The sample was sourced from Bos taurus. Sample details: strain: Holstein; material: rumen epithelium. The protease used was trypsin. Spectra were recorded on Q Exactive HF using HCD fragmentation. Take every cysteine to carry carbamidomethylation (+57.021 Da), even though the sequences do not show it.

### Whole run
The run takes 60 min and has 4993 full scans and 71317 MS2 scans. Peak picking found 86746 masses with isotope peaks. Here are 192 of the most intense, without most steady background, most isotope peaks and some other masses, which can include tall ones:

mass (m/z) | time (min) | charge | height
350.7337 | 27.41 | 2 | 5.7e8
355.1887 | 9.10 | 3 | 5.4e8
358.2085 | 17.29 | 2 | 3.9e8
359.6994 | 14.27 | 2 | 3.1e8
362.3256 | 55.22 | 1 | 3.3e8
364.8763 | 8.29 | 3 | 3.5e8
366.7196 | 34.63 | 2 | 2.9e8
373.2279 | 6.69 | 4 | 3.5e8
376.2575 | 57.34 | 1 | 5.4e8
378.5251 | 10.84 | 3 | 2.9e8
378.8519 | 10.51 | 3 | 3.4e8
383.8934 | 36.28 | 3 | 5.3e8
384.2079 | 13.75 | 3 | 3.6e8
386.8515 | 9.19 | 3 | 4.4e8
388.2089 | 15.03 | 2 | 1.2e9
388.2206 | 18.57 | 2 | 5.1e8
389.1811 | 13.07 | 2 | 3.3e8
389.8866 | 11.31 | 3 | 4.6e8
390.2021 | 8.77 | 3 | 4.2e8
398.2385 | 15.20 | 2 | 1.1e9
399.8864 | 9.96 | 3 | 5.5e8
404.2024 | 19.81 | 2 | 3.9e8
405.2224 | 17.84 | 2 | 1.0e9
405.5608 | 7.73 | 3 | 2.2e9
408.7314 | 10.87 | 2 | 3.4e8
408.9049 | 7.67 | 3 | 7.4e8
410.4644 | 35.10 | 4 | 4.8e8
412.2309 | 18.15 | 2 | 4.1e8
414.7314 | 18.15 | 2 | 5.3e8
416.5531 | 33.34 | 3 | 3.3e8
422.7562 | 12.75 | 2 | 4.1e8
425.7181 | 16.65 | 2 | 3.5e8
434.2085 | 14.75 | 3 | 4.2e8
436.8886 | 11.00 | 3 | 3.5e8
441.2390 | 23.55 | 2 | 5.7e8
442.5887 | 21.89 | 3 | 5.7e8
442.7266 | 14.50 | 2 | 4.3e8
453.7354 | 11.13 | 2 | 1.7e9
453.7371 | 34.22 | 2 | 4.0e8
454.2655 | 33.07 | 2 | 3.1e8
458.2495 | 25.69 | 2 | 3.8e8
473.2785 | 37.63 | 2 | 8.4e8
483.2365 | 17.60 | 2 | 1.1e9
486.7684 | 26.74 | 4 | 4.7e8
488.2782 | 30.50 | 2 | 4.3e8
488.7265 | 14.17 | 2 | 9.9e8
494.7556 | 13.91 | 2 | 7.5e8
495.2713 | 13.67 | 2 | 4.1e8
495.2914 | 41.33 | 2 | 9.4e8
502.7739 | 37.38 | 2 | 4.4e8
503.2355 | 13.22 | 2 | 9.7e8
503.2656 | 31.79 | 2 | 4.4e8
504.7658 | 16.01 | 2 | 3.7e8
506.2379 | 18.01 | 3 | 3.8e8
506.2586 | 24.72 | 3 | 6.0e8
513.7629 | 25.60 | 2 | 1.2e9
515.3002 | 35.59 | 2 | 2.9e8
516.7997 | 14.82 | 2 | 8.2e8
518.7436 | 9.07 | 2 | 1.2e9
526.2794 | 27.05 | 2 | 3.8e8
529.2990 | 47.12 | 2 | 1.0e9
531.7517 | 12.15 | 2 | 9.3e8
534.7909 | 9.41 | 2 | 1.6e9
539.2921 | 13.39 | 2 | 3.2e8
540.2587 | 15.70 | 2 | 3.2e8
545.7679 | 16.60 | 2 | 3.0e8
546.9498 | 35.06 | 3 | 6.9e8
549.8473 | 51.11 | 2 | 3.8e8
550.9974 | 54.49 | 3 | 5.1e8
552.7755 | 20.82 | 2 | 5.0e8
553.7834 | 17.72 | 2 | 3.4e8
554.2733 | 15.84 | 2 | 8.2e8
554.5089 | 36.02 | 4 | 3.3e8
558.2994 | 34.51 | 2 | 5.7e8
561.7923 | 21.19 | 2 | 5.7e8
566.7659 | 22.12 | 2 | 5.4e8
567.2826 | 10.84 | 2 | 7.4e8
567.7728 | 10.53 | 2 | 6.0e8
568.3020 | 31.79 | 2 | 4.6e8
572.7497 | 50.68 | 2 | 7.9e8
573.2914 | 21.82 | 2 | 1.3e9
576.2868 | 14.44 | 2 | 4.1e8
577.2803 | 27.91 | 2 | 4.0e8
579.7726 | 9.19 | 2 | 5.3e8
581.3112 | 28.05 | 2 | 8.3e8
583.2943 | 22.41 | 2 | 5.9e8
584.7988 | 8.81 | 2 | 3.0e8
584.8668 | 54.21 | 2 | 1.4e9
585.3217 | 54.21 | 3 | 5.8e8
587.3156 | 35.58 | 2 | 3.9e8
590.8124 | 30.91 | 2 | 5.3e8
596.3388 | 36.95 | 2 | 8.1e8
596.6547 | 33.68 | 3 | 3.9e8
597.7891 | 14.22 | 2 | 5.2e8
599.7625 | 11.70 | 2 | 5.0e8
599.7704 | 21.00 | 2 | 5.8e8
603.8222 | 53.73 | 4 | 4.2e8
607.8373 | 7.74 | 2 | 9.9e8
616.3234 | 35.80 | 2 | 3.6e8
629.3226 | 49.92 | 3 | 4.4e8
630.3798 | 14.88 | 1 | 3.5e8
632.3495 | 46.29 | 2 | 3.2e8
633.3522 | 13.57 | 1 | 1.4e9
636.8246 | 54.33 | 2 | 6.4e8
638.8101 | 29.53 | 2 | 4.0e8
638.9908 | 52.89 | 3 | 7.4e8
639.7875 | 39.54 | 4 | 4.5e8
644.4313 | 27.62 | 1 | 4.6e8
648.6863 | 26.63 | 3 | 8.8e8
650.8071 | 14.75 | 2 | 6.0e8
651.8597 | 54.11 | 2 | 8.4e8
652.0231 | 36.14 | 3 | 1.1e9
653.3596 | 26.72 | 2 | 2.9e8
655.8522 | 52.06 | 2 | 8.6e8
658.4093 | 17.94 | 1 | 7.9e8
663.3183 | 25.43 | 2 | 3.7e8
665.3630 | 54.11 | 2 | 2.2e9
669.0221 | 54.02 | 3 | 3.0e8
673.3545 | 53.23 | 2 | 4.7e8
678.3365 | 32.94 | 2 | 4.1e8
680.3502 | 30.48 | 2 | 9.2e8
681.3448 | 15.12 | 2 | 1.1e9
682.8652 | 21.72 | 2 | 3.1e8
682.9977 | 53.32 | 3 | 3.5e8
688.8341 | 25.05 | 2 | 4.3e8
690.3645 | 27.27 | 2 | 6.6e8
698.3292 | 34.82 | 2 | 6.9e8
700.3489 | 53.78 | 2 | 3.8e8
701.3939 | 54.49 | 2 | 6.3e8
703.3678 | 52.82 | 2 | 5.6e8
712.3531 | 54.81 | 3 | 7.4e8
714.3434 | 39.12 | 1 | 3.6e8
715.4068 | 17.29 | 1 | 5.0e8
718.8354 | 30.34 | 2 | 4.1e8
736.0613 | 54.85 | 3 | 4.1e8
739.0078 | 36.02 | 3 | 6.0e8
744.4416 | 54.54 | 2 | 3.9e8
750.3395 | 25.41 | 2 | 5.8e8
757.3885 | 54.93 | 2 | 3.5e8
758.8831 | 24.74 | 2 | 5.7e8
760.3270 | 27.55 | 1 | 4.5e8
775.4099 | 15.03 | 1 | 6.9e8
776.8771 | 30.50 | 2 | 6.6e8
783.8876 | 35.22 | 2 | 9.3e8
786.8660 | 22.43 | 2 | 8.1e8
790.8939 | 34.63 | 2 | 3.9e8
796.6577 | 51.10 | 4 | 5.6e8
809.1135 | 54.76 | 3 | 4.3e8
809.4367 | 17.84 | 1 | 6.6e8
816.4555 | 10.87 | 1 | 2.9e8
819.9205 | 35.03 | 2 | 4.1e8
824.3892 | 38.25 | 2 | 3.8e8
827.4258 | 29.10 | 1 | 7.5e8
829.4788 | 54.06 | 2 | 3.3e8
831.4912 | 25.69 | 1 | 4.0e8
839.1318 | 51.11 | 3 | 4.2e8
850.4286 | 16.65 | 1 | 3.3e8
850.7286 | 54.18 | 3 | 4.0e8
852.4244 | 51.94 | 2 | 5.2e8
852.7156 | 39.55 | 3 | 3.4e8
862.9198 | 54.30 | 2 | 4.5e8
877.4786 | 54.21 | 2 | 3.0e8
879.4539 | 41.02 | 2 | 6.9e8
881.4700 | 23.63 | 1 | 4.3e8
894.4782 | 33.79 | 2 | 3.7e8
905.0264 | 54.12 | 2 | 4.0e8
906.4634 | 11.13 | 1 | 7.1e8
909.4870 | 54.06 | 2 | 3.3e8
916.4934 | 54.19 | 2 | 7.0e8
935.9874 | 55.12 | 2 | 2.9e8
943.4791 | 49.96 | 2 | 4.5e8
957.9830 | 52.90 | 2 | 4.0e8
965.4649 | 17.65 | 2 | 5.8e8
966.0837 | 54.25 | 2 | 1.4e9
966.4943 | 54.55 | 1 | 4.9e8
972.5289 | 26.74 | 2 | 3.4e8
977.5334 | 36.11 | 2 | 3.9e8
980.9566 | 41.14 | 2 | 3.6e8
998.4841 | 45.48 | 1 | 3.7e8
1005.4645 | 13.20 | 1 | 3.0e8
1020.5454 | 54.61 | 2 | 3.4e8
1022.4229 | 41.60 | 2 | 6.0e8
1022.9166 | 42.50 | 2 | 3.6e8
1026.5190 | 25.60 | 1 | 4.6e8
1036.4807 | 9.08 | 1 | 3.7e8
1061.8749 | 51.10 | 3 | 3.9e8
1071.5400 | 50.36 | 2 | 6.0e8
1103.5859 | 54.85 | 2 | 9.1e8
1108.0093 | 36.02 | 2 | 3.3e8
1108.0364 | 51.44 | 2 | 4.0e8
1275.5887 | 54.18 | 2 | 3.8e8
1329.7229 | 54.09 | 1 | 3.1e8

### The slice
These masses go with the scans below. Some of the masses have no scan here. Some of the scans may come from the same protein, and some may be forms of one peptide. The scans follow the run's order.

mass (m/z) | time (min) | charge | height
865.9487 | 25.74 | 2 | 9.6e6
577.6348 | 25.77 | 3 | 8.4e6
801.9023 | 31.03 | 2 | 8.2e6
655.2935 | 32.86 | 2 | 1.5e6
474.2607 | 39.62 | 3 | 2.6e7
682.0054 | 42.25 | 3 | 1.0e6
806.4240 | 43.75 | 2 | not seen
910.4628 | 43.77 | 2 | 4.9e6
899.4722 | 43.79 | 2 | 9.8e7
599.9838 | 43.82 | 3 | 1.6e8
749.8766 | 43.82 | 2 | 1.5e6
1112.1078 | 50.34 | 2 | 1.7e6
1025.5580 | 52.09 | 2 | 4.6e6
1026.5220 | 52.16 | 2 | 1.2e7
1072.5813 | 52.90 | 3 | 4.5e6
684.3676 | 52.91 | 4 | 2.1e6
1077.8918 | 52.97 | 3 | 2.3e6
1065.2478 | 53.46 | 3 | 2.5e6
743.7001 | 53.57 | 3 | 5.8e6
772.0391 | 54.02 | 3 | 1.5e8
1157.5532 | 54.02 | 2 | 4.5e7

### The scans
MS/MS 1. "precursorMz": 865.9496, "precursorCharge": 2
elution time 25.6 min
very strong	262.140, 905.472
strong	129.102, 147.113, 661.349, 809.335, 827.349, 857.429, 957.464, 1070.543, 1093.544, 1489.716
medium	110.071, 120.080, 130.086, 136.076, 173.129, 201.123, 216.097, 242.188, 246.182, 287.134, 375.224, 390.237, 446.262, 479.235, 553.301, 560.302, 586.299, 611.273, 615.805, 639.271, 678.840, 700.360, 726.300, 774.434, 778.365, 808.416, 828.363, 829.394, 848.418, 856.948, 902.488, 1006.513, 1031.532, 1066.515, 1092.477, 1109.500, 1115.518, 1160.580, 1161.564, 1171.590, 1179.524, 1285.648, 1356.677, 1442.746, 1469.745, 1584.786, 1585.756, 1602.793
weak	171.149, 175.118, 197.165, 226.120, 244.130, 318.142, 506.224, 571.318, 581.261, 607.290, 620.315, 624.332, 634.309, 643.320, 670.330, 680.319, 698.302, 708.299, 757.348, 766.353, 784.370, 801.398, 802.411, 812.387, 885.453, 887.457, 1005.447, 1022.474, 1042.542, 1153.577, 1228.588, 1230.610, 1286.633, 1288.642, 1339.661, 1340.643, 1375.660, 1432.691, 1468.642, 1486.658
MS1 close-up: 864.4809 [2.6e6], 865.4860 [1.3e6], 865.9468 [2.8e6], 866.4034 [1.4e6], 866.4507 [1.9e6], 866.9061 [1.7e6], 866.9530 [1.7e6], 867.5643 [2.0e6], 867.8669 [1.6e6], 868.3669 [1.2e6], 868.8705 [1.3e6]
Peptide call: KLGGSQEEQITNAIDK (99%)
Protein: Transaldolase (TALDO1, Q2TBL6)
Annotated peaks: {"129.10": "y(1)-H2O", "130.09": "y(1)-NH3", "147.11": "y(1)", "216.10": "internal SQ", "242.19": "b(2)", "244.13": "y(2)-H2O", "262.14": "y(2)", "287.13": "internal TNA", "375.22": "y(3)", "446.26": "y(4)", "479.24": "b(9)++", "553.30": "b(6)-H2O", "560.30": "y(5)", "571.32": "b(6)", "586.30": "b(11)++", "634.31": "b(12)-H2O++", "643.32": "b(12)++", "661.35": "y(6)", "670.33": "b(13)-NH3++", "678.84": "b(13)++", "700.36": "b(7)", "774.43": "y(7)", "812.39": "b(8)-NH3", "829.39": "b(8)", "856.95": "prec-H2O++", "857.43": "prec-NH3++", "885.45": "y(8)-NH3", "902.49": "y(8)", "957.46": "b(9)", "1031.53": "y(9)", "1070.54": "b(10)", "1153.58": "b(11)-H2O", "1160.58": "y(10)", "1171.59": "b(11)", "1285.65": "b(12)", "1288.64": "y(11)", "1339.66": "b(13)-NH3", "1356.68": "b(13)", "1375.66": "y(12)", "1432.69": "y(13)", "1469.75": "b(14)", "1489.72": "y(14)", "1584.79": "b(15)", "1585.76": "y(15)-NH3", "1602.79": "y(15)"}

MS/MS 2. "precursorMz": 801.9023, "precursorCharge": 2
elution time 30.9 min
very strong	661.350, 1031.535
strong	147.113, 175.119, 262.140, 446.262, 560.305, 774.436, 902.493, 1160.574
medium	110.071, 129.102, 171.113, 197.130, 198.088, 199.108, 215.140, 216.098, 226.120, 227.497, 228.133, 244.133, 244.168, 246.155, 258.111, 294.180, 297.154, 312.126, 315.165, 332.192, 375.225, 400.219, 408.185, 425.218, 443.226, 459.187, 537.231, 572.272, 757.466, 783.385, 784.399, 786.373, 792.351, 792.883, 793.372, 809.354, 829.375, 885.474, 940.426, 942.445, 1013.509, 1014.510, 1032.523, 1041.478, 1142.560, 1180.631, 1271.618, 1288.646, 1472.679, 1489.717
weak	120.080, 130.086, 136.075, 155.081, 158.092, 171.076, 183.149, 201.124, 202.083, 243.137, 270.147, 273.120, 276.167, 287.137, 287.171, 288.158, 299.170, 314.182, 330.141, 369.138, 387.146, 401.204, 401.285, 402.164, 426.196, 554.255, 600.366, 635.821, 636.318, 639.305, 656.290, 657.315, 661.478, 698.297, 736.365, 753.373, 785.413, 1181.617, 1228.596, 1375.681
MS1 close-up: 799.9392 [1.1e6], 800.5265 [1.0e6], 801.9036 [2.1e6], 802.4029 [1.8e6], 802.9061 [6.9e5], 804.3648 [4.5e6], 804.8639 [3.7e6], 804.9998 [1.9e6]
Relative to scan 1, the neutral mass is about 128.09 Da lighter. The peaks in common include scan 1's y(6), y(7), y(8), y(9), y(10), y(11), y(12) and y(14). Moved by the same mass: scan 1's b(6) to 443.23 (b(5) here), b(7) to 572.27 (b(6) here), b(9) to 829.38 (b(8) here), b(10) to 942.45 (b(9) here), b(13) to 1228.60 (b(12) here).
Peptide call: LGGSQEEQITNAIDK (99%)
Protein: Transaldolase (TALDO1, Q2TBL6)
Annotated peaks: {"129.10": "y(1)-H2O", "130.09": "y(1)-NH3", "147.11": "y(1)", "171.11": "b(2)", "197.13": "internal IT-H2O", "198.09": "internal SQ-H2O", "202.08": "internal GGS", "215.14": "internal IT", "216.10": "internal SQ", "228.13": "b(3)", "244.13": "y(2)-H2O", "258.11": "internal QE", "262.14": "y(2)", "273.12": "internal GSQ", "287.14": "internal TNA", "287.17": "a(4)", "297.15": "b(4)-H2O", "299.17": "internal NAI", "315.17": "b(4)", "330.14": "internal GGSQ", "375.23": "y(3)", "400.22": "internal ITNA", "402.16": "internal GSQE", "425.22": "b(5)-H2O", "426.20": "b(5)-NH3", "443.23": "b(5)", "446.26": "y(4)", "554.26": "b(6)-H2O", "560.31": "y(5)", "572.27": "b(6)", "635.82": "y(11)-H2O++", "636.32": "y(11)-NH3++", "661.35": "y(6)", "736.37": "y(14)-H2O++", "774.44": "y(7)", "792.88": "prec-H2O++", "829.38": "b(8)", "885.47": "y(8)-NH3", "902.49": "y(8)", "942.45": "b(9)", "1013.51": "y(9)-H2O", "1014.51": "y(9)-NH3", "1031.54": "y(9)", "1142.56": "y(10)-H2O", "1160.57": "y(10)", "1228.60": "b(12)", "1271.62": "y(11)-NH3", "1288.65": "y(11)", "1375.68": "y(12)", "1472.68": "y(14)-NH3", "1489.72": "y(14)"}

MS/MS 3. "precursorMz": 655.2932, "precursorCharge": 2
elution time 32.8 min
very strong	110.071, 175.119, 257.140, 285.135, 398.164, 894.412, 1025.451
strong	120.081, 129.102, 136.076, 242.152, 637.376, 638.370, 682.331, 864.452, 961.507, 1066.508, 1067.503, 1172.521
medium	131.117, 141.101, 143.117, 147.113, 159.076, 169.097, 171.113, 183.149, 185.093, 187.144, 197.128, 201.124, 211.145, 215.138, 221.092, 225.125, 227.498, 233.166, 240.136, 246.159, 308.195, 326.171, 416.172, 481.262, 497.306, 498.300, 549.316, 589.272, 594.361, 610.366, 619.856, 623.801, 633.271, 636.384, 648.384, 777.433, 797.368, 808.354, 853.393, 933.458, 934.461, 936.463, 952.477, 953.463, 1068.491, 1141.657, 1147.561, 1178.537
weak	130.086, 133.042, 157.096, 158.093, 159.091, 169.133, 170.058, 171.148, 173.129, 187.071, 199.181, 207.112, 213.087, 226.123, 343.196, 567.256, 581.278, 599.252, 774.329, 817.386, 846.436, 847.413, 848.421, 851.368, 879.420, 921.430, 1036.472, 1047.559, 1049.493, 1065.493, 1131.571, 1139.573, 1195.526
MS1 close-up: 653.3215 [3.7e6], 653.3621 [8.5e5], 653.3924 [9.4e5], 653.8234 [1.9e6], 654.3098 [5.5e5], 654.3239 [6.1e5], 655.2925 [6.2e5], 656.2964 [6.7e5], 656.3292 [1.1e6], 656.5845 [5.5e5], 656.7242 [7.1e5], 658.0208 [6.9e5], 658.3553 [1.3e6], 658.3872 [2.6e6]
Peptide call: HFMPDTGMAFR (99%)
Protein: 5'-nucleotidase domain-containing protein 1 (NT5DC1, Q2TBU5)
Annotated peaks: {"110.07": "imm H", "120.08": "imm F", "158.09": "y(1)-NH3", "175.12": "y(1)", "257.14": "a(2)", "285.14": "b(2)", "398.16": "b(3)-H2O", "416.17": "b(3)", "581.28": "y(5)", "682.33": "y(6)", "797.37": "y(7)", "894.41": "y(8)", "1025.45": "y(9)", "1172.52": "y(10)"}

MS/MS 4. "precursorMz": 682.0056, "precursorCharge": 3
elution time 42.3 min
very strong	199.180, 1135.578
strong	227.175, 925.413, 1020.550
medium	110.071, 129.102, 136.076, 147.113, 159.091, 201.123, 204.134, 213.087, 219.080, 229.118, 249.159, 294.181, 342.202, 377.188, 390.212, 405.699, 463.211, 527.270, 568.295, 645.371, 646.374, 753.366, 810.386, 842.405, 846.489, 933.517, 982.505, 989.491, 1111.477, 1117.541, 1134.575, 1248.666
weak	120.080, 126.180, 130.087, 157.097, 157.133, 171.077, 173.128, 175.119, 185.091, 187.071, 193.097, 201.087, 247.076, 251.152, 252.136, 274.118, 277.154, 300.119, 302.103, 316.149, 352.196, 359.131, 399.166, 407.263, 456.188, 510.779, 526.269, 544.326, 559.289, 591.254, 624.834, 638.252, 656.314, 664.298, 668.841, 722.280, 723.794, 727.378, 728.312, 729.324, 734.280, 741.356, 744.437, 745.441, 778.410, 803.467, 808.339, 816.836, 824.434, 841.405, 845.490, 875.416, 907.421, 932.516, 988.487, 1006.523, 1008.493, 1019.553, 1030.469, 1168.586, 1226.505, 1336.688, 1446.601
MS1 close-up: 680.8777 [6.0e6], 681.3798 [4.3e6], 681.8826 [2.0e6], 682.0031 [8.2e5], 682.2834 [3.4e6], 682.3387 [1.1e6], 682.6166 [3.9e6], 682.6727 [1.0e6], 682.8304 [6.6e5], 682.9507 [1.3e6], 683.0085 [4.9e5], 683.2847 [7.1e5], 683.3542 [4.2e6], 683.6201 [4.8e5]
Peptide call: YLLGTCPAWGTGAAVHVDR (90%)
Protein: Mitochondrial-processing peptidase subunit alpha (PMPCA, Q0P5M8)
Annotated peaks: {"110.07": "imm H", "136.08": "imm Y", "159.09": "imm W", "175.12": "y(1)", "249.16": "a(2)", "277.15": "b(2)", "526.27": "y(4)", "668.84": "y(13)++", "824.43": "y(8)", "982.51": "y(10)", "1168.59": "y(11)"}

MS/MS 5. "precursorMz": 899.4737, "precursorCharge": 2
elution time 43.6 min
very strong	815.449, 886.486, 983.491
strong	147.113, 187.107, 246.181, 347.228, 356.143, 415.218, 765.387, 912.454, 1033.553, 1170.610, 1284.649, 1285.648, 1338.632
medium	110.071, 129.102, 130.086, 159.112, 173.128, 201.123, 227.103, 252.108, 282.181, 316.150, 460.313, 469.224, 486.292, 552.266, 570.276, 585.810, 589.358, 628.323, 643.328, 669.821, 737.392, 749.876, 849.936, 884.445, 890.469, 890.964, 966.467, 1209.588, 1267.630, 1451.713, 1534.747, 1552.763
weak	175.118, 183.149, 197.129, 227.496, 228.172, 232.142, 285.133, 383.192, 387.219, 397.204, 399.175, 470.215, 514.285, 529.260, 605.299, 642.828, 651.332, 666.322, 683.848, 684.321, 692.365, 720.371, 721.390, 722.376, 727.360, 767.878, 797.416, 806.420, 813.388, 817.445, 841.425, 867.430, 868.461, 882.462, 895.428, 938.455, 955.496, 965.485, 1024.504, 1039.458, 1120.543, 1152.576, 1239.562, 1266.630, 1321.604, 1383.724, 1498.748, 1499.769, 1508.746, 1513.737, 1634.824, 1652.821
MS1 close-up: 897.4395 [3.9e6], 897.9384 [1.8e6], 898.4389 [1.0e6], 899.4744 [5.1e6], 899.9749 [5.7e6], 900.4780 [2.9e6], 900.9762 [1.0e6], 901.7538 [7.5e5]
Peptide call: VSLDVNHFAPEELTVK (99%)
Protein: Heat shock protein beta-1 (HSPB1, Q3T149)
Annotated peaks: {"110.07": "imm H", "129.10": "y(1)-H2O", "130.09": "y(1)-NH3", "147.11": "y(1)", "159.11": "a(2)", "173.13": "internal SL-CO", "187.11": "b(2)", "201.12": "internal SL", "227.10": "internal PE", "228.17": "y(2)-H2O", "246.18": "y(2)", "252.11": "internal NH", "282.18": "b(3)-H2O", "285.13": "internal HF", "316.15": "internal SLD", "347.23": "y(3)", "356.14": "internal PEE", "397.20": "b(4)-H2O", "399.18": "internal NHF", "415.22": "b(4)", "460.31": "y(4)", "469.22": "internal PEEL", "470.22": "internal NHFA", "486.29": "a(5)", "514.29": "b(5)", "570.28": "internal PEELT", "585.81": "y(10)++", "589.36": "y(5)", "605.30": "b(11)++", "628.32": "b(6)", "642.83": "y(11)++", "643.33": "y(11)++ isotope", "669.82": "b(12)++", "683.85": "y(12)-NH3++", "692.37": "y(12)++", "737.39": "a(7)", "749.88": "y(13)++", "765.39": "b(7)", "767.88": "b(14)-H2O++", "797.42": "y(14)-H2O++", "806.42": "y(14)++", "815.45": "y(7)", "841.43": "y(15)-NH3++", "849.94": "y(15)++", "886.49": "y(8)", "890.47": "prec-H2O++", "890.96": "prec-NH3++", "895.43": "b(8)-NH3", "912.45": "b(8)", "955.50": "a(9)", "965.49": "b(9)-H2O", "966.47": "b(9)-NH3", "983.49": "b(9)", "1033.55": "y(9)", "1170.61": "y(10)", "1209.59": "b(11)", "1267.63": "y(11)-NH3", "1284.65": "y(11)", "1285.65": "y(11) isotope", "1321.60": "b(12)-NH3", "1338.63": "b(12)", "1383.72": "y(12)", "1451.71": "b(13)", "1498.75": "y(13)", "1534.75": "b(14)-H2O", "1552.76": "b(14)"}

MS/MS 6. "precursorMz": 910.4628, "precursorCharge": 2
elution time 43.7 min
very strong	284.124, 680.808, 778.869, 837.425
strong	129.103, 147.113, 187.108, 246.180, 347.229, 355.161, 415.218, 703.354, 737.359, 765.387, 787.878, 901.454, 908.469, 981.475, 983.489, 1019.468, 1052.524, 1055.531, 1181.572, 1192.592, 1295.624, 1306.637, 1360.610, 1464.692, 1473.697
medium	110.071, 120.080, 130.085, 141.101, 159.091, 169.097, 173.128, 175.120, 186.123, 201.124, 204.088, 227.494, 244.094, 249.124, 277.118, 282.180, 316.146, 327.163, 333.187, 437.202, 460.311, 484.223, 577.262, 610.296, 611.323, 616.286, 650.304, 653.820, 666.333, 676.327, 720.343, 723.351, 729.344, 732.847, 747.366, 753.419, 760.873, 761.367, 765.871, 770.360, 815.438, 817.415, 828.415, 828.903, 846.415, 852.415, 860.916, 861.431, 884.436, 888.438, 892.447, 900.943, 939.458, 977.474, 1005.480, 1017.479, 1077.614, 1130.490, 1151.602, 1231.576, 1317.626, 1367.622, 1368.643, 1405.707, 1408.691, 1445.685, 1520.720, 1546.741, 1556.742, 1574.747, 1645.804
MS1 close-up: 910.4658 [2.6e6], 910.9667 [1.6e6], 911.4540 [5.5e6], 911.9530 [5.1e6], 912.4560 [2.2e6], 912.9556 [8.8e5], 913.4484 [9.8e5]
Relative to scan 5, this peptide measures about 21.98 Da heavier. The peaks in common include that scan's b(2), b(4), b(7), b(9), y(1), y(2), y(3) and y(4). Moved by the same mass, divided by the ion's charge: that scan's b(11) to 1231.58, b(11)++ to 616.29, b(12) to 1360.61, b(12)++ to 680.81, b(13) to 1473.70.
Peptide call: VSLDVNHFAPEELTVK plus a sodium ion in place of a proton (+21.982 Da), site not determined (90%)
Protein: Heat shock protein beta-1 (HSPB1, Q3T149)
Annotated peaks: {"110.07": "imm H", "120.08": "imm F", "129.10": "y(1)-H2O", "130.09": "y(1)-NH3", "147.11": "y(1)", "169.10": "b(2)-H2O", "173.13": "internal SL-CO", "187.11": "b(2)", "201.12": "internal SL", "246.18": "y(2)", "282.18": "b(3)-H2O", "347.23": "y(3)", "415.22": "b(4)", "460.31": "y(4)", "616.29": "b(11)++", "653.82": "y(11)++", "680.81": "b(12)++", "703.35": "y(12)++", "723.35": "y(6)-NH3", "737.36": "b(13)++", "747.37": "b(7)-H2O", "760.87": "y(13)++", "765.39": "b(7)", "778.87": "b(14)-H2O++", "787.88": "b(14)++", "817.42": "y(14)++", "828.42": "b(15)-H2O++", "828.90": "b(15)-NH3++", "837.43": "y(7)", "852.42": "y(15)-NH3++", "860.92": "y(15)++", "901.45": "prec-H2O++", "908.47": "y(8)", "983.49": "b(9)", "1055.53": "y(9)", "1192.59": "y(10)", "1231.58": "b(11)", "1306.64": "y(11)", "1360.61": "b(12)", "1405.71": "y(12)", "1473.70": "b(13)", "1520.72": "y(13)", "1546.74": "a(14)", "1556.74": "b(14)-H2O", "1574.75": "b(14)"}

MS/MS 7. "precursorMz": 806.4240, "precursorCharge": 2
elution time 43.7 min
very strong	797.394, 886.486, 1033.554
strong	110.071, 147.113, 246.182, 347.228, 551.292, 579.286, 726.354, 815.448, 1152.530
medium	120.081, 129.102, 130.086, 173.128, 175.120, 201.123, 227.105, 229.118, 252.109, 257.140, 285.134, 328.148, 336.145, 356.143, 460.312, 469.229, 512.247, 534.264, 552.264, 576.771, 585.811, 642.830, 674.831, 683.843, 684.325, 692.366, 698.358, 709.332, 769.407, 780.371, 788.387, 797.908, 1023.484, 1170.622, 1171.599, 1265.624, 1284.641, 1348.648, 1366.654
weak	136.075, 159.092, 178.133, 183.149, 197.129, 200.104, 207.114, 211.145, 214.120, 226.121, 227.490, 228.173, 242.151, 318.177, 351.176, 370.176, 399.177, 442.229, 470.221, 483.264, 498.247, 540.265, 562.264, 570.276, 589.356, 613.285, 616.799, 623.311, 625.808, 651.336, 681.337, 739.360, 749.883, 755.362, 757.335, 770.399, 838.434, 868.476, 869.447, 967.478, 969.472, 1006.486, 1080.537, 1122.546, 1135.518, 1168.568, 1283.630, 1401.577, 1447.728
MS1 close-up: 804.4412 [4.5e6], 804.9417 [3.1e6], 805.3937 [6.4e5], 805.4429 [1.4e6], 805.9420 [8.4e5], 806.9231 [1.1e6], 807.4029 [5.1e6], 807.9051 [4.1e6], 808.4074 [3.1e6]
Compared with scan 5, the neutral mass is about 186.10 Da lighter. Recurring here: scan 5's y(8), y(9), y(10), y(10)++, y(11), y(11)++, y(12)++ and y(13)++. Shifted by that mass: that scan's b(4) to 229.12 (b(2) here), b(6) to 442.23 (b(4) here), b(7) to 579.29 (b(5) here), b(8) to 726.35 (b(6) here), b(9) to 797.39 (b(7) here).
Peptide call: LDVNHFAPEELTVK (99%)
Protein: Heat shock protein beta-1 (HSPB1, Q3T149)
Annotated peaks: {"110.07": "imm H", "120.08": "imm F", "129.10": "y(1)-H2O", "130.09": "y(1)-NH3", "147.11": "y(1)", "201.12": "a(2)", "214.12": "internal VN", "229.12": "b(2)", "246.18": "y(2)", "252.11": "internal NH", "257.14": "internal HF-CO", "285.13": "internal HF", "347.23": "y(3)", "351.18": "internal VNH", "356.14": "internal PEE", "399.18": "internal NHF", "442.23": "b(4)", "460.31": "y(4)", "469.23": "internal PEEL", "498.25": "internal VNHF", "512.25": "b(9)++", "551.29": "a(5)", "562.26": "b(5)-NH3", "570.28": "internal PEELT", "576.77": "b(10)++", "579.29": "b(5)", "585.81": "y(10)++", "589.36": "y(5)", "642.83": "y(11)++", "674.83": "b(12)-H2O++", "683.84": "b(12)++", "692.37": "y(12)++", "698.36": "a(6)", "709.33": "b(6)-NH3", "726.35": "b(6)", "749.88": "y(13)++", "780.37": "b(7)-NH3", "797.39": "b(7)", "797.91": "prec-NH3++", "815.45": "y(7)", "868.48": "y(8)-H2O", "886.49": "y(8)", "1023.48": "b(9)", "1033.55": "y(9)", "1152.53": "b(10)", "1170.62": "y(10)", "1265.62": "b(11)", "1284.64": "y(11)", "1348.65": "b(12)-H2O", "1366.65": "b(12)", "1447.73": "b(13)-H2O"}

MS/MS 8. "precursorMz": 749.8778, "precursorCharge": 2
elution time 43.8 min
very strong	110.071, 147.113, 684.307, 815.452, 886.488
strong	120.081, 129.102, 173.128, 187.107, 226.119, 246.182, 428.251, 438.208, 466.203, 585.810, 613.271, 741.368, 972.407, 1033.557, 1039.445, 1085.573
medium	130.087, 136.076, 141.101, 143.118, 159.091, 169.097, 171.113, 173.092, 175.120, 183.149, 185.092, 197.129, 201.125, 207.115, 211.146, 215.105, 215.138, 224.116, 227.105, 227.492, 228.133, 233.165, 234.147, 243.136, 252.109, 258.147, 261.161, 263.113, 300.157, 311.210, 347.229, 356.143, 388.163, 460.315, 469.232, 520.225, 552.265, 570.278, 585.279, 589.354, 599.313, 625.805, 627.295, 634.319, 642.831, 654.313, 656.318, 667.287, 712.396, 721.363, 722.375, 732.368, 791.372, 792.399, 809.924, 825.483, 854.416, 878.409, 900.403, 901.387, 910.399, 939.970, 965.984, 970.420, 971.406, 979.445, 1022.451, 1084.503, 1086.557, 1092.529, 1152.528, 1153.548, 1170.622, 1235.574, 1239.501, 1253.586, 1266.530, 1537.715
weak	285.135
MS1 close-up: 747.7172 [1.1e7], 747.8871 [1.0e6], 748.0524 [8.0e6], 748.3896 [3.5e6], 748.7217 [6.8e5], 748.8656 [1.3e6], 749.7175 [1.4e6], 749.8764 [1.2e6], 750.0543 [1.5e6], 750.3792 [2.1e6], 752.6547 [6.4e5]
Relative to scan 7, the neutral mass is about 113.09 Da lighter. The peaks in common include that scan's y(4), y(5), y(7), y(8), y(9), y(10), y(10)++ and y(11)++. Moved by the same mass: scan 7's b(5) to 466.20 (b(4) here), b(6) to 613.27 (b(5) here), b(7) to 684.31 (b(6) here), b(9) to 910.40 (b(8) here), b(10) to 1039.45 (b(9) here).
Peptide call: DVNHFAPEELTVK (99%)
Protein: Heat shock protein beta-1 (HSPB1, Q3T149)
Annotated peaks: {"110.07": "imm H", "120.08": "imm F", "129.10": "y(1)-H2O", "130.09": "y(1)-NH3", "141.10": "internal AP-CO", "147.11": "y(1)", "169.10": "internal AP", "173.13": "internal TV-CO", "187.11": "a(2)", "197.13": "internal LT-H2O", "201.13": "internal TV", "215.11": "b(2)", "215.14": "internal LT", "224.12": "internal NH-CO", "227.11": "internal PE", "243.14": "internal EL", "246.18": "y(2)", "252.11": "internal NH", "285.14": "internal HF", "347.23": "y(3)", "356.14": "internal PEE", "438.21": "a(4)", "460.32": "y(4)", "466.20": "b(4)", "469.23": "internal PEEL", "520.23": "b(9)++", "570.28": "internal PEELT", "585.28": "a(5)", "585.81": "y(10)++", "589.35": "y(5)", "613.27": "b(5)", "627.30": "b(11)++", "634.32": "y(11)-NH3++", "642.83": "y(11)++", "656.32": "a(6)", "667.29": "b(6)-NH3", "684.31": "b(6)", "741.37": "prec-NH3++", "815.45": "y(7)", "886.49": "y(8)", "910.40": "b(8)", "1033.56": "y(9)", "1039.45": "b(9)", "1152.53": "b(10)", "1170.62": "y(10)", "1235.57": "b(11)-H2O", "1253.59": "b(11)"}

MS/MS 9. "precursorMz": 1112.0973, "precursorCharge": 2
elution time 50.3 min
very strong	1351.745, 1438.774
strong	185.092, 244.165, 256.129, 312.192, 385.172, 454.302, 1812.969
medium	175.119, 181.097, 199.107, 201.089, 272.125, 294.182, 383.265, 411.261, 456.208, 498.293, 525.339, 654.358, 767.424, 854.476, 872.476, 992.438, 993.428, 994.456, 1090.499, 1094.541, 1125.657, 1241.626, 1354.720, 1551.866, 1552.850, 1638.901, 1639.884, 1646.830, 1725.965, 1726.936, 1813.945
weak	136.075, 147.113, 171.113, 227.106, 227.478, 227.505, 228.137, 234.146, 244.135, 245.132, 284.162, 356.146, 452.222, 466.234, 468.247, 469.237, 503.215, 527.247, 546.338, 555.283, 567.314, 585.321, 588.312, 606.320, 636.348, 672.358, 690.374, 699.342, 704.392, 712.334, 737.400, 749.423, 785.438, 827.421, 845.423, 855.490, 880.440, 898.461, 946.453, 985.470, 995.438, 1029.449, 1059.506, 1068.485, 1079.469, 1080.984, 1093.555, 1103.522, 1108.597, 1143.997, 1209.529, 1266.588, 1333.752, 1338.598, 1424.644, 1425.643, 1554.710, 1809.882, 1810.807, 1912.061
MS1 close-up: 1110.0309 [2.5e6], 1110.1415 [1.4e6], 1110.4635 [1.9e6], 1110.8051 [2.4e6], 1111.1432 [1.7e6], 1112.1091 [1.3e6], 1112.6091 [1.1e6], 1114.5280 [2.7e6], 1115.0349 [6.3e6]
Peptide call: PTLVSSSLSPEGTLTVEAPLPK (90%)
Protein: Heat shock protein beta-1 (HSPB1, Q3T149)
Annotated peaks: {"147.11": "y(1)", "171.11": "a(2)", "181.10": "b(2)-H2O", "185.09": "internal SP", "199.11": "b(2)", "201.09": "internal EA", "244.17": "y(2)", "294.18": "b(3)-H2O", "312.19": "b(3)", "383.27": "a(4)", "385.17": "internal PEGT", "411.26": "b(4)", "454.30": "y(4)", "498.29": "b(5)", "525.34": "y(5)", "567.31": "b(6)-H2O", "585.32": "b(6)", "654.36": "b(7)-H2O", "672.36": "b(7)", "767.42": "b(8)-H2O", "785.44": "b(8)", "854.48": "b(9)-H2O", "872.48": "b(9)", "898.46": "y(18)-NH3++", "1125.66": "y(11)", "1333.75": "y(13)-H2O", "1351.75": "y(13)", "1438.77": "y(14)", "1551.87": "y(15)", "1638.90": "y(16)", "1812.97": "y(18)", "1912.06": "y(19)"}

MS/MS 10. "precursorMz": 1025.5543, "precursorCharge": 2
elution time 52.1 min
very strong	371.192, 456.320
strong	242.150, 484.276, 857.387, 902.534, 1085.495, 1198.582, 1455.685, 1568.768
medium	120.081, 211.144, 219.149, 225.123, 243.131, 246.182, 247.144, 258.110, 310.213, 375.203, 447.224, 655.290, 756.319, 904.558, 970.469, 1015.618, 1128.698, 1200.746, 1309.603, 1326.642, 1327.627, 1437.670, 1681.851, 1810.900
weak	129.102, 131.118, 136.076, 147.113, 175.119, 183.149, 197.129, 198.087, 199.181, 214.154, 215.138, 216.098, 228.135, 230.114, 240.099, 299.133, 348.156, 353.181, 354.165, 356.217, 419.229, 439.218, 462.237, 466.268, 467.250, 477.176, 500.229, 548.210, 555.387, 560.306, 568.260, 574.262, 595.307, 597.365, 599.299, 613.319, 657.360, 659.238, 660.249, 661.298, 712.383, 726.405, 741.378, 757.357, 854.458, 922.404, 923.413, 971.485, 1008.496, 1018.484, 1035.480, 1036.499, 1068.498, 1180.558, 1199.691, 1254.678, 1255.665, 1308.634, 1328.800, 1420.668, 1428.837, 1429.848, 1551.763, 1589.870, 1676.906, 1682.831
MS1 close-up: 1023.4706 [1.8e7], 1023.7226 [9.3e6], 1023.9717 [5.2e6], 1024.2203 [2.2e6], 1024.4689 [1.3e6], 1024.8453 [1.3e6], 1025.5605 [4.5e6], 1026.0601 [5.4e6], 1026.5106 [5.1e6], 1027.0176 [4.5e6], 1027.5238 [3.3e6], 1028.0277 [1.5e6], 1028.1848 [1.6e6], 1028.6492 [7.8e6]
Peptide call: FVQSCTQAIIPSYVPLVK (99%)
Protein: Oxygen-dependent coproporphyrinogen-III oxidase, mitochondrial (CPOX, E1BKY9)
Annotated peaks: {"120.08": "imm F", "129.10": "y(1)-H2O", "136.08": "imm Y", "147.11": "y(1)", "219.15": "a(2)", "246.18": "y(2)", "247.14": "b(2)", "310.21": "internal VPL", "348.16": "internal PSY", "375.20": "b(3)", "447.22": "internal PSYV", "456.32": "y(4)", "462.24": "b(4)", "477.18": "internal QSCT", "555.39": "y(5)", "657.36": "internal PSYVPL", "902.53": "y(8)", "922.40": "b(8)", "923.41": "b(8) isotope", "1015.62": "y(9)", "1018.48": "b(9)-NH3", "1035.48": "b(9)", "1128.70": "y(10)", "1428.84": "y(13)"}

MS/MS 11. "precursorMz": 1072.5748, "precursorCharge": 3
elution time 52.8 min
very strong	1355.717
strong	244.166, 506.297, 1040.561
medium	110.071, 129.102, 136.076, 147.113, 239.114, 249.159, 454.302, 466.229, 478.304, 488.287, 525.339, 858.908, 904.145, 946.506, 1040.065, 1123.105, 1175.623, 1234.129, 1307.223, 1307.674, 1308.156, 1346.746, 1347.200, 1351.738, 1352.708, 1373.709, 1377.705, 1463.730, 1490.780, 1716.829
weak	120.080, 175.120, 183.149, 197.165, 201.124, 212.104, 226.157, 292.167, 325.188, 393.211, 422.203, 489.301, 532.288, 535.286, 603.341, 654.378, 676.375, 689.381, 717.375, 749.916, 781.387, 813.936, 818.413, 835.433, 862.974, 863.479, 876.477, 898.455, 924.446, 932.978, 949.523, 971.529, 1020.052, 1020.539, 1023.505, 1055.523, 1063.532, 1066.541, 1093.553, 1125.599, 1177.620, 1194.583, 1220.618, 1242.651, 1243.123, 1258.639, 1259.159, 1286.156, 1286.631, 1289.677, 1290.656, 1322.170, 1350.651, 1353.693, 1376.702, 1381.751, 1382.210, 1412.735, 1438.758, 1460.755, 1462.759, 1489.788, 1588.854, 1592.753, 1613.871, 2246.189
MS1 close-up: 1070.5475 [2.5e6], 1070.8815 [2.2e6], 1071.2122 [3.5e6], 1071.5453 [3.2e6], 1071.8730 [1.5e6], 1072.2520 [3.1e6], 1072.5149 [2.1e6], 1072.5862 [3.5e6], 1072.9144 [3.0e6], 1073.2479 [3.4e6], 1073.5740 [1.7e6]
Peptide call: unknown

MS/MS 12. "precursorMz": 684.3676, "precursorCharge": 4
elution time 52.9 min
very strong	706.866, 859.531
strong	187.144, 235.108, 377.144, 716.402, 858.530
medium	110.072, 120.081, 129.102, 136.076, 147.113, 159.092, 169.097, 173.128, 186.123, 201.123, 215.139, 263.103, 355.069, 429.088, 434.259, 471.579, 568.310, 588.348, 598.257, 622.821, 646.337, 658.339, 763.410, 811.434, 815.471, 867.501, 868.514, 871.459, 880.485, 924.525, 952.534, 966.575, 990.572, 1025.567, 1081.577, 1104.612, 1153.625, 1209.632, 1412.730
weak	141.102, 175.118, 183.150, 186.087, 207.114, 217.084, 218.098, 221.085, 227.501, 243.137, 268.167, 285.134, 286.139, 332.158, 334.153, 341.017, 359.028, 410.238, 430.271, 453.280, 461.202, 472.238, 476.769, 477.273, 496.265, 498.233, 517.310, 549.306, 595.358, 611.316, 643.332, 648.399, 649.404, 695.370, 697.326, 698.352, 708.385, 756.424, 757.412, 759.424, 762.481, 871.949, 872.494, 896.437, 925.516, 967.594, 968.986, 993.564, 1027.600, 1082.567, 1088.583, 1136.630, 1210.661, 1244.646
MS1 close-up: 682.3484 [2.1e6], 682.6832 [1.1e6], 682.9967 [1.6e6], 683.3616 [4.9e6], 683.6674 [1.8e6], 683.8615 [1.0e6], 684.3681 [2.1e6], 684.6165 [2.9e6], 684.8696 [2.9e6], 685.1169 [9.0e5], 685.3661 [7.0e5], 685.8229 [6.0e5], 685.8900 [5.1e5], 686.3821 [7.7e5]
Peptide call: GKPAVAALGDLSELPAYEHVQAALASR (99%)
Protein: Mitochondrial-processing peptidase subunit alpha (PMPCA, Q0P5M8)
Annotated peaks: {"110.07": "imm H", "136.08": "imm Y", "169.10": "b(2)-NH3", "175.12": "y(1)", "186.12": "b(2)", "268.17": "internal PAV", "286.14": "internal LGD", "332.16": "internal PAY", "410.24": "internal PAVAA", "453.28": "b(5)", "461.20": "internal PAYE", "471.58": "y(13)+++", "476.77": "y(9)++", "477.27": "y(9)++ isotope", "517.31": "y(5)", "588.35": "y(6)", "595.36": "b(7)", "598.26": "internal PAYEH", "622.82": "y(11)++", "658.34": "y(12)++", "697.33": "internal PAYEHV", "698.35": "y(13)-NH3++", "706.87": "y(13)++", "716.40": "y(7)", "763.41": "y(14)++", "815.47": "y(8)", "871.46": "y(16)++", "880.49": "b(10)", "952.53": "y(9)", "993.56": "b(11)", "1081.58": "y(10)", "1209.63": "b(13)", "1244.65": "y(11)", "1412.73": "y(13)"}

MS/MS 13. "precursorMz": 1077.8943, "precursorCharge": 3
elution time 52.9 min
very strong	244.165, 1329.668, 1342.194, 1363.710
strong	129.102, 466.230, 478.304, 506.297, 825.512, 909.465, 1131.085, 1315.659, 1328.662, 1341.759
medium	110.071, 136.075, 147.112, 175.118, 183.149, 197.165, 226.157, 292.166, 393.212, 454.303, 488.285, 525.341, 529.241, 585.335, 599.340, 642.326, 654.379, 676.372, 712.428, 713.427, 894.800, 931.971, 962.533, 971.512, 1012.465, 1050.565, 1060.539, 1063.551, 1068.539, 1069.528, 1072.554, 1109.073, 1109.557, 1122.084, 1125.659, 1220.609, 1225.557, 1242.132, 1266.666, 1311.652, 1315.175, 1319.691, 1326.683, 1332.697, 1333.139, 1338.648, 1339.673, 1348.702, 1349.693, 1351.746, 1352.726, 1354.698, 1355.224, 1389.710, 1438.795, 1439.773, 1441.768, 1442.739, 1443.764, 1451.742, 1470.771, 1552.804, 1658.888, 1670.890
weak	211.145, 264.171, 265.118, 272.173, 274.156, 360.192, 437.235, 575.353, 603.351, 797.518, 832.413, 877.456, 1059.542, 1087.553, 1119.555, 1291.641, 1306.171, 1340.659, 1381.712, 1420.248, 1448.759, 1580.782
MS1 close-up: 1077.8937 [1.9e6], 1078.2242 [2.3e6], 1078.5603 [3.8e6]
Peptide call: no peptide assigned

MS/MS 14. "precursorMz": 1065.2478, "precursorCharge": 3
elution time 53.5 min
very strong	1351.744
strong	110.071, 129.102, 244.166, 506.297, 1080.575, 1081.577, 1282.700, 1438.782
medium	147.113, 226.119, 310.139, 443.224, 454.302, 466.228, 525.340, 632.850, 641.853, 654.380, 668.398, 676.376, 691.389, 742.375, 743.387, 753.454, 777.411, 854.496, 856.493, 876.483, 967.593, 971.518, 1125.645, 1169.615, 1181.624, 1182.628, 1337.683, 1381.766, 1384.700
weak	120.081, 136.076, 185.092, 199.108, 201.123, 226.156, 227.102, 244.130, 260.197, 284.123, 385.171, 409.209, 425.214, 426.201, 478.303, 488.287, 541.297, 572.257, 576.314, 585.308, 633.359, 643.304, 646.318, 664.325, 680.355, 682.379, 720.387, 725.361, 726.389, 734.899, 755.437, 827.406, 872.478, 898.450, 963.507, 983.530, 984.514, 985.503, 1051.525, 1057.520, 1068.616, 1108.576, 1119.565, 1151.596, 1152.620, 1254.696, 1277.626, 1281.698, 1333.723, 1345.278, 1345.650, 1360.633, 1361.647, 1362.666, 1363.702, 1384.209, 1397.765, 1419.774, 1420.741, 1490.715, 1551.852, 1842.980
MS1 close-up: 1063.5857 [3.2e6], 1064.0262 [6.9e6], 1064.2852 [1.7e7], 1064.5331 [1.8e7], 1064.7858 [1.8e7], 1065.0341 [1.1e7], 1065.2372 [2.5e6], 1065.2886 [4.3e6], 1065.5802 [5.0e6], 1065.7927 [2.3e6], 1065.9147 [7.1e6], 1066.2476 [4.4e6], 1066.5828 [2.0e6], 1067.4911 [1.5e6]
Against scan 9, this peptide measures about 970.54 Da heavier. The peaks in common include scan 9's y(1), y(2), y(4), y(5), y(11), y(13), y(14) and y(15). Shifted by that mass: scan 9's b(9) to 1842.98 (b(18) here).
Peptide call: KYTLPPGVDPTLVSSSLSPEGTLTVEAPLPK (99%)
Protein: Heat shock protein beta-1 (HSPB1, Q3T149)
Annotated peaks: {"129.10": "y(1)-H2O", "136.08": "imm Y", "147.11": "y(1)", "185.09": "internal SP", "199.11": "internal PT", "201.12": "internal SL", "226.16": "y(2)-H2O", "227.10": "internal PE", "244.17": "y(2)", "284.12": "internal PEG", "385.17": "internal PEGT", "454.30": "y(4)", "466.23": "internal PPGVD", "478.30": "a(4)", "488.29": "b(4)-H2O", "506.30": "b(4)", "525.34": "y(5)", "576.31": "b(11)-H2O++", "585.31": "b(11)++", "632.85": "b(12)-H2O++", "641.85": "b(12)++", "654.38": "y(6)", "676.38": "y(13)++", "691.39": "b(13)++", "726.39": "b(14)-NH3++", "734.90": "b(14)++", "753.45": "y(7)", "854.50": "y(8)", "856.49": "b(8)", "967.59": "y(9)", "971.52": "b(9)", "1068.62": "y(10)", "1125.65": "y(11)", "1151.60": "b(11)-H2O", "1169.62": "b(11)", "1254.70": "y(12)", "1282.70": "b(12)", "1333.72": "y(13)-H2O", "1351.74": "y(13)", "1381.77": "b(13)", "1438.78": "y(14)", "1551.85": "y(15)", "1842.98": "b(18)"}

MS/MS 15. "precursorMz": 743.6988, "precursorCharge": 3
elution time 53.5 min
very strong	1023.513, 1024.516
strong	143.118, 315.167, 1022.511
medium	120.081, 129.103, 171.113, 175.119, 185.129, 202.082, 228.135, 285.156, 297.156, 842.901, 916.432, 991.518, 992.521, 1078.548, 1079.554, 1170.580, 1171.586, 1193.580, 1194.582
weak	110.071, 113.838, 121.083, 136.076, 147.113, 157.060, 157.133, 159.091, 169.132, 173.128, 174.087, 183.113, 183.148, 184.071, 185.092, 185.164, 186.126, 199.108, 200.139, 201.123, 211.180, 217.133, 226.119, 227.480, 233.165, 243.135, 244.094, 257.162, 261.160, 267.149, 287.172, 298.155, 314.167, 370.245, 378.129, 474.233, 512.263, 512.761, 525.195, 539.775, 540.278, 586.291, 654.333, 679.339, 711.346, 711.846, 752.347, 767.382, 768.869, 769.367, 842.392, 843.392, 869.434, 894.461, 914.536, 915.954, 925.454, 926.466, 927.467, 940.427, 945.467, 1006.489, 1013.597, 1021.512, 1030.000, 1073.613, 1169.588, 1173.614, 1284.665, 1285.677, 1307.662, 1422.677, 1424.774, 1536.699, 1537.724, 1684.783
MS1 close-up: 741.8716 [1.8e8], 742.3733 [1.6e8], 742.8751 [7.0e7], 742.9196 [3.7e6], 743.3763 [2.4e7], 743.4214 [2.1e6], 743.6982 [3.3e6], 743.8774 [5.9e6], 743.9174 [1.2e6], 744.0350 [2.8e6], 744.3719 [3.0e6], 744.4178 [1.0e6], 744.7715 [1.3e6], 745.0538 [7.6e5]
Peptide call: no peptide assigned

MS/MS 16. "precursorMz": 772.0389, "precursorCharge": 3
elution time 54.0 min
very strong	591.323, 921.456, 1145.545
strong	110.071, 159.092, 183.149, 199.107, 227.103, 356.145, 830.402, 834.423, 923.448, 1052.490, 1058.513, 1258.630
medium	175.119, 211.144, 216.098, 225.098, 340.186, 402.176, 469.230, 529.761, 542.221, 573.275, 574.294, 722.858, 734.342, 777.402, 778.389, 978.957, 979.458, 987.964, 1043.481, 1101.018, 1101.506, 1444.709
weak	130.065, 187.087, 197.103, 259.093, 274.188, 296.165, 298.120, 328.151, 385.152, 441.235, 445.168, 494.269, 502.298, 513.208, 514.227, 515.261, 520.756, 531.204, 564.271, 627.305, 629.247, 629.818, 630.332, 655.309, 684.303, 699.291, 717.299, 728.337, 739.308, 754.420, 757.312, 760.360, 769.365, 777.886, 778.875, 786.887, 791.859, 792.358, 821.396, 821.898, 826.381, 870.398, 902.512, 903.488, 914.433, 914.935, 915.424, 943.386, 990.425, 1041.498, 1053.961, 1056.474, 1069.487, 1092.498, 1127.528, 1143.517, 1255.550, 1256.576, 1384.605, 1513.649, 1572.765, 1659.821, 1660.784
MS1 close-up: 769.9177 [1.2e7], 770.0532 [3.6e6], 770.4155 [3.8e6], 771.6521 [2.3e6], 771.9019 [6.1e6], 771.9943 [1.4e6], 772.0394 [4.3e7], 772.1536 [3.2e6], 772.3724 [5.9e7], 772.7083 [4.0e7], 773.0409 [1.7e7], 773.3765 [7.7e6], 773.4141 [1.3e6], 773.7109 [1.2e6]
Peptide call: LPEEWSQWLSHSGWPGYVR (99%)
Protein: Heat shock protein beta-1 (HSPB1, Q3T149)
Annotated peaks: {"110.07": "imm H", "159.09": "imm W", "175.12": "y(1)", "183.15": "a(2)", "197.10": "internal SH-CO", "199.11": "internal PE-CO", "211.14": "b(2)", "216.10": "internal SQ", "225.10": "internal SH", "227.10": "internal PE", "259.09": "internal EE", "274.19": "y(2)", "296.17": "y(5)++", "340.19": "b(3)", "356.15": "internal PEE", "402.18": "internal WSQ", "441.24": "a(4)", "445.17": "internal EEW", "469.23": "b(4)", "494.27": "y(4)", "515.26": "internal SQWL", "520.76": "y(9)-H2O++", "529.76": "y(9)++", "542.22": "internal PEEW", "564.27": "y(10)-H2O++", "573.28": "y(10)++", "574.29": "y(5)-NH3", "591.32": "y(5)", "629.82": "y(11)++", "655.31": "b(5)", "722.86": "y(12)++", "734.34": "y(18)+++", "757.31": "internal PEEWSQ", "777.40": "y(6)", "777.89": "y(13)-H2O++", "786.89": "y(13)++", "821.40": "y(14)-H2O++", "821.90": "y(14)-NH3++", "830.40": "y(14)++", "834.42": "y(7)", "870.40": "b(7)", "914.43": "y(15)-H2O++", "914.94": "y(15)-NH3++", "921.46": "y(8)", "923.45": "y(15)++", "978.96": "y(16)-H2O++", "979.46": "y(16)-NH3++", "987.96": "y(16)++", "1043.48": "y(17)-H2O++", "1052.49": "y(17)++", "1056.47": "b(8)", "1058.51": "y(9)", "1092.50": "y(18)-NH3++", "1101.02": "y(18)++", "1127.53": "y(10)-H2O", "1145.55": "y(10)", "1258.63": "y(11)", "1444.71": "y(12)", "1572.77": "y(13)"}

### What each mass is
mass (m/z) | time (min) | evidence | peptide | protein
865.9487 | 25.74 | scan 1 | KLGGSQEEQITNAIDK | TALDO1
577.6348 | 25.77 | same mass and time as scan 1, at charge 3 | KLGGSQEEQITNAIDK | TALDO1
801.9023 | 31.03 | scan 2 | LGGSQEEQITNAIDK | TALDO1
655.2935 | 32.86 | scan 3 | HFMPDTGMAFR | NT5DC1
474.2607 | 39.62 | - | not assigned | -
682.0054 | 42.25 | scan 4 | YLLGTCPAWGTGAAVHVDR | PMPCA
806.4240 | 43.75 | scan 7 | LDVNHFAPEELTVK | HSPB1
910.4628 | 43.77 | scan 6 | VSLDVNHFAPEELTVK plus a sodium ion in place of a proton (+21.982 Da), site not determined | HSPB1
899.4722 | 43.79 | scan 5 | VSLDVNHFAPEELTVK | HSPB1
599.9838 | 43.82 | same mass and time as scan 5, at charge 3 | VSLDVNHFAPEELTVK | HSPB1
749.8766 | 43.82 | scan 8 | DVNHFAPEELTVK | HSPB1
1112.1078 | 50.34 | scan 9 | PTLVSSSLSPEGTLTVEAPLPK | HSPB1
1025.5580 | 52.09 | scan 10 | FVQSCTQAIIPSYVPLVK | CPOX
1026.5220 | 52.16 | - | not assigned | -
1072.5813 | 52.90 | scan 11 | not assigned | -
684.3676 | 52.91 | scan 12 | GKPAVAALGDLSELPAYEHVQAALASR | PMPCA
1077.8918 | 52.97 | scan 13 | not assigned | -
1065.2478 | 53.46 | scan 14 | KYTLPPGVDPTLVSSSLSPEGTLTVEAPLPK | HSPB1
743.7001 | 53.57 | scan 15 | not assigned | -
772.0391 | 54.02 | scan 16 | LPEEWSQWLSHSGWPGYVR | HSPB1
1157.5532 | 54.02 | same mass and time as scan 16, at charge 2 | LPEEWSQWLSHSGWPGYVR | HSPB1

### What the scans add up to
- Scans 1 and 2: 2 peptides of Transaldolase (TALDO1, Q2TBL6). These scans cover residues 71-86 of its 337 residues.
- Scans 4 and 12: 2 peptides of Mitochondrial-processing peptidase subunit alpha (PMPCA, Q0P5M8). These scans cover residues 270-288 and 487-513 of its 525 residues.
- Scans 5, 6, 7, 8, 9, 14 and 16: 6 peptides of Heat shock protein beta-1 (HSPB1, Q3T149). These scans cover residues 39-57, 93-108 and 137-167 of its 201 residues.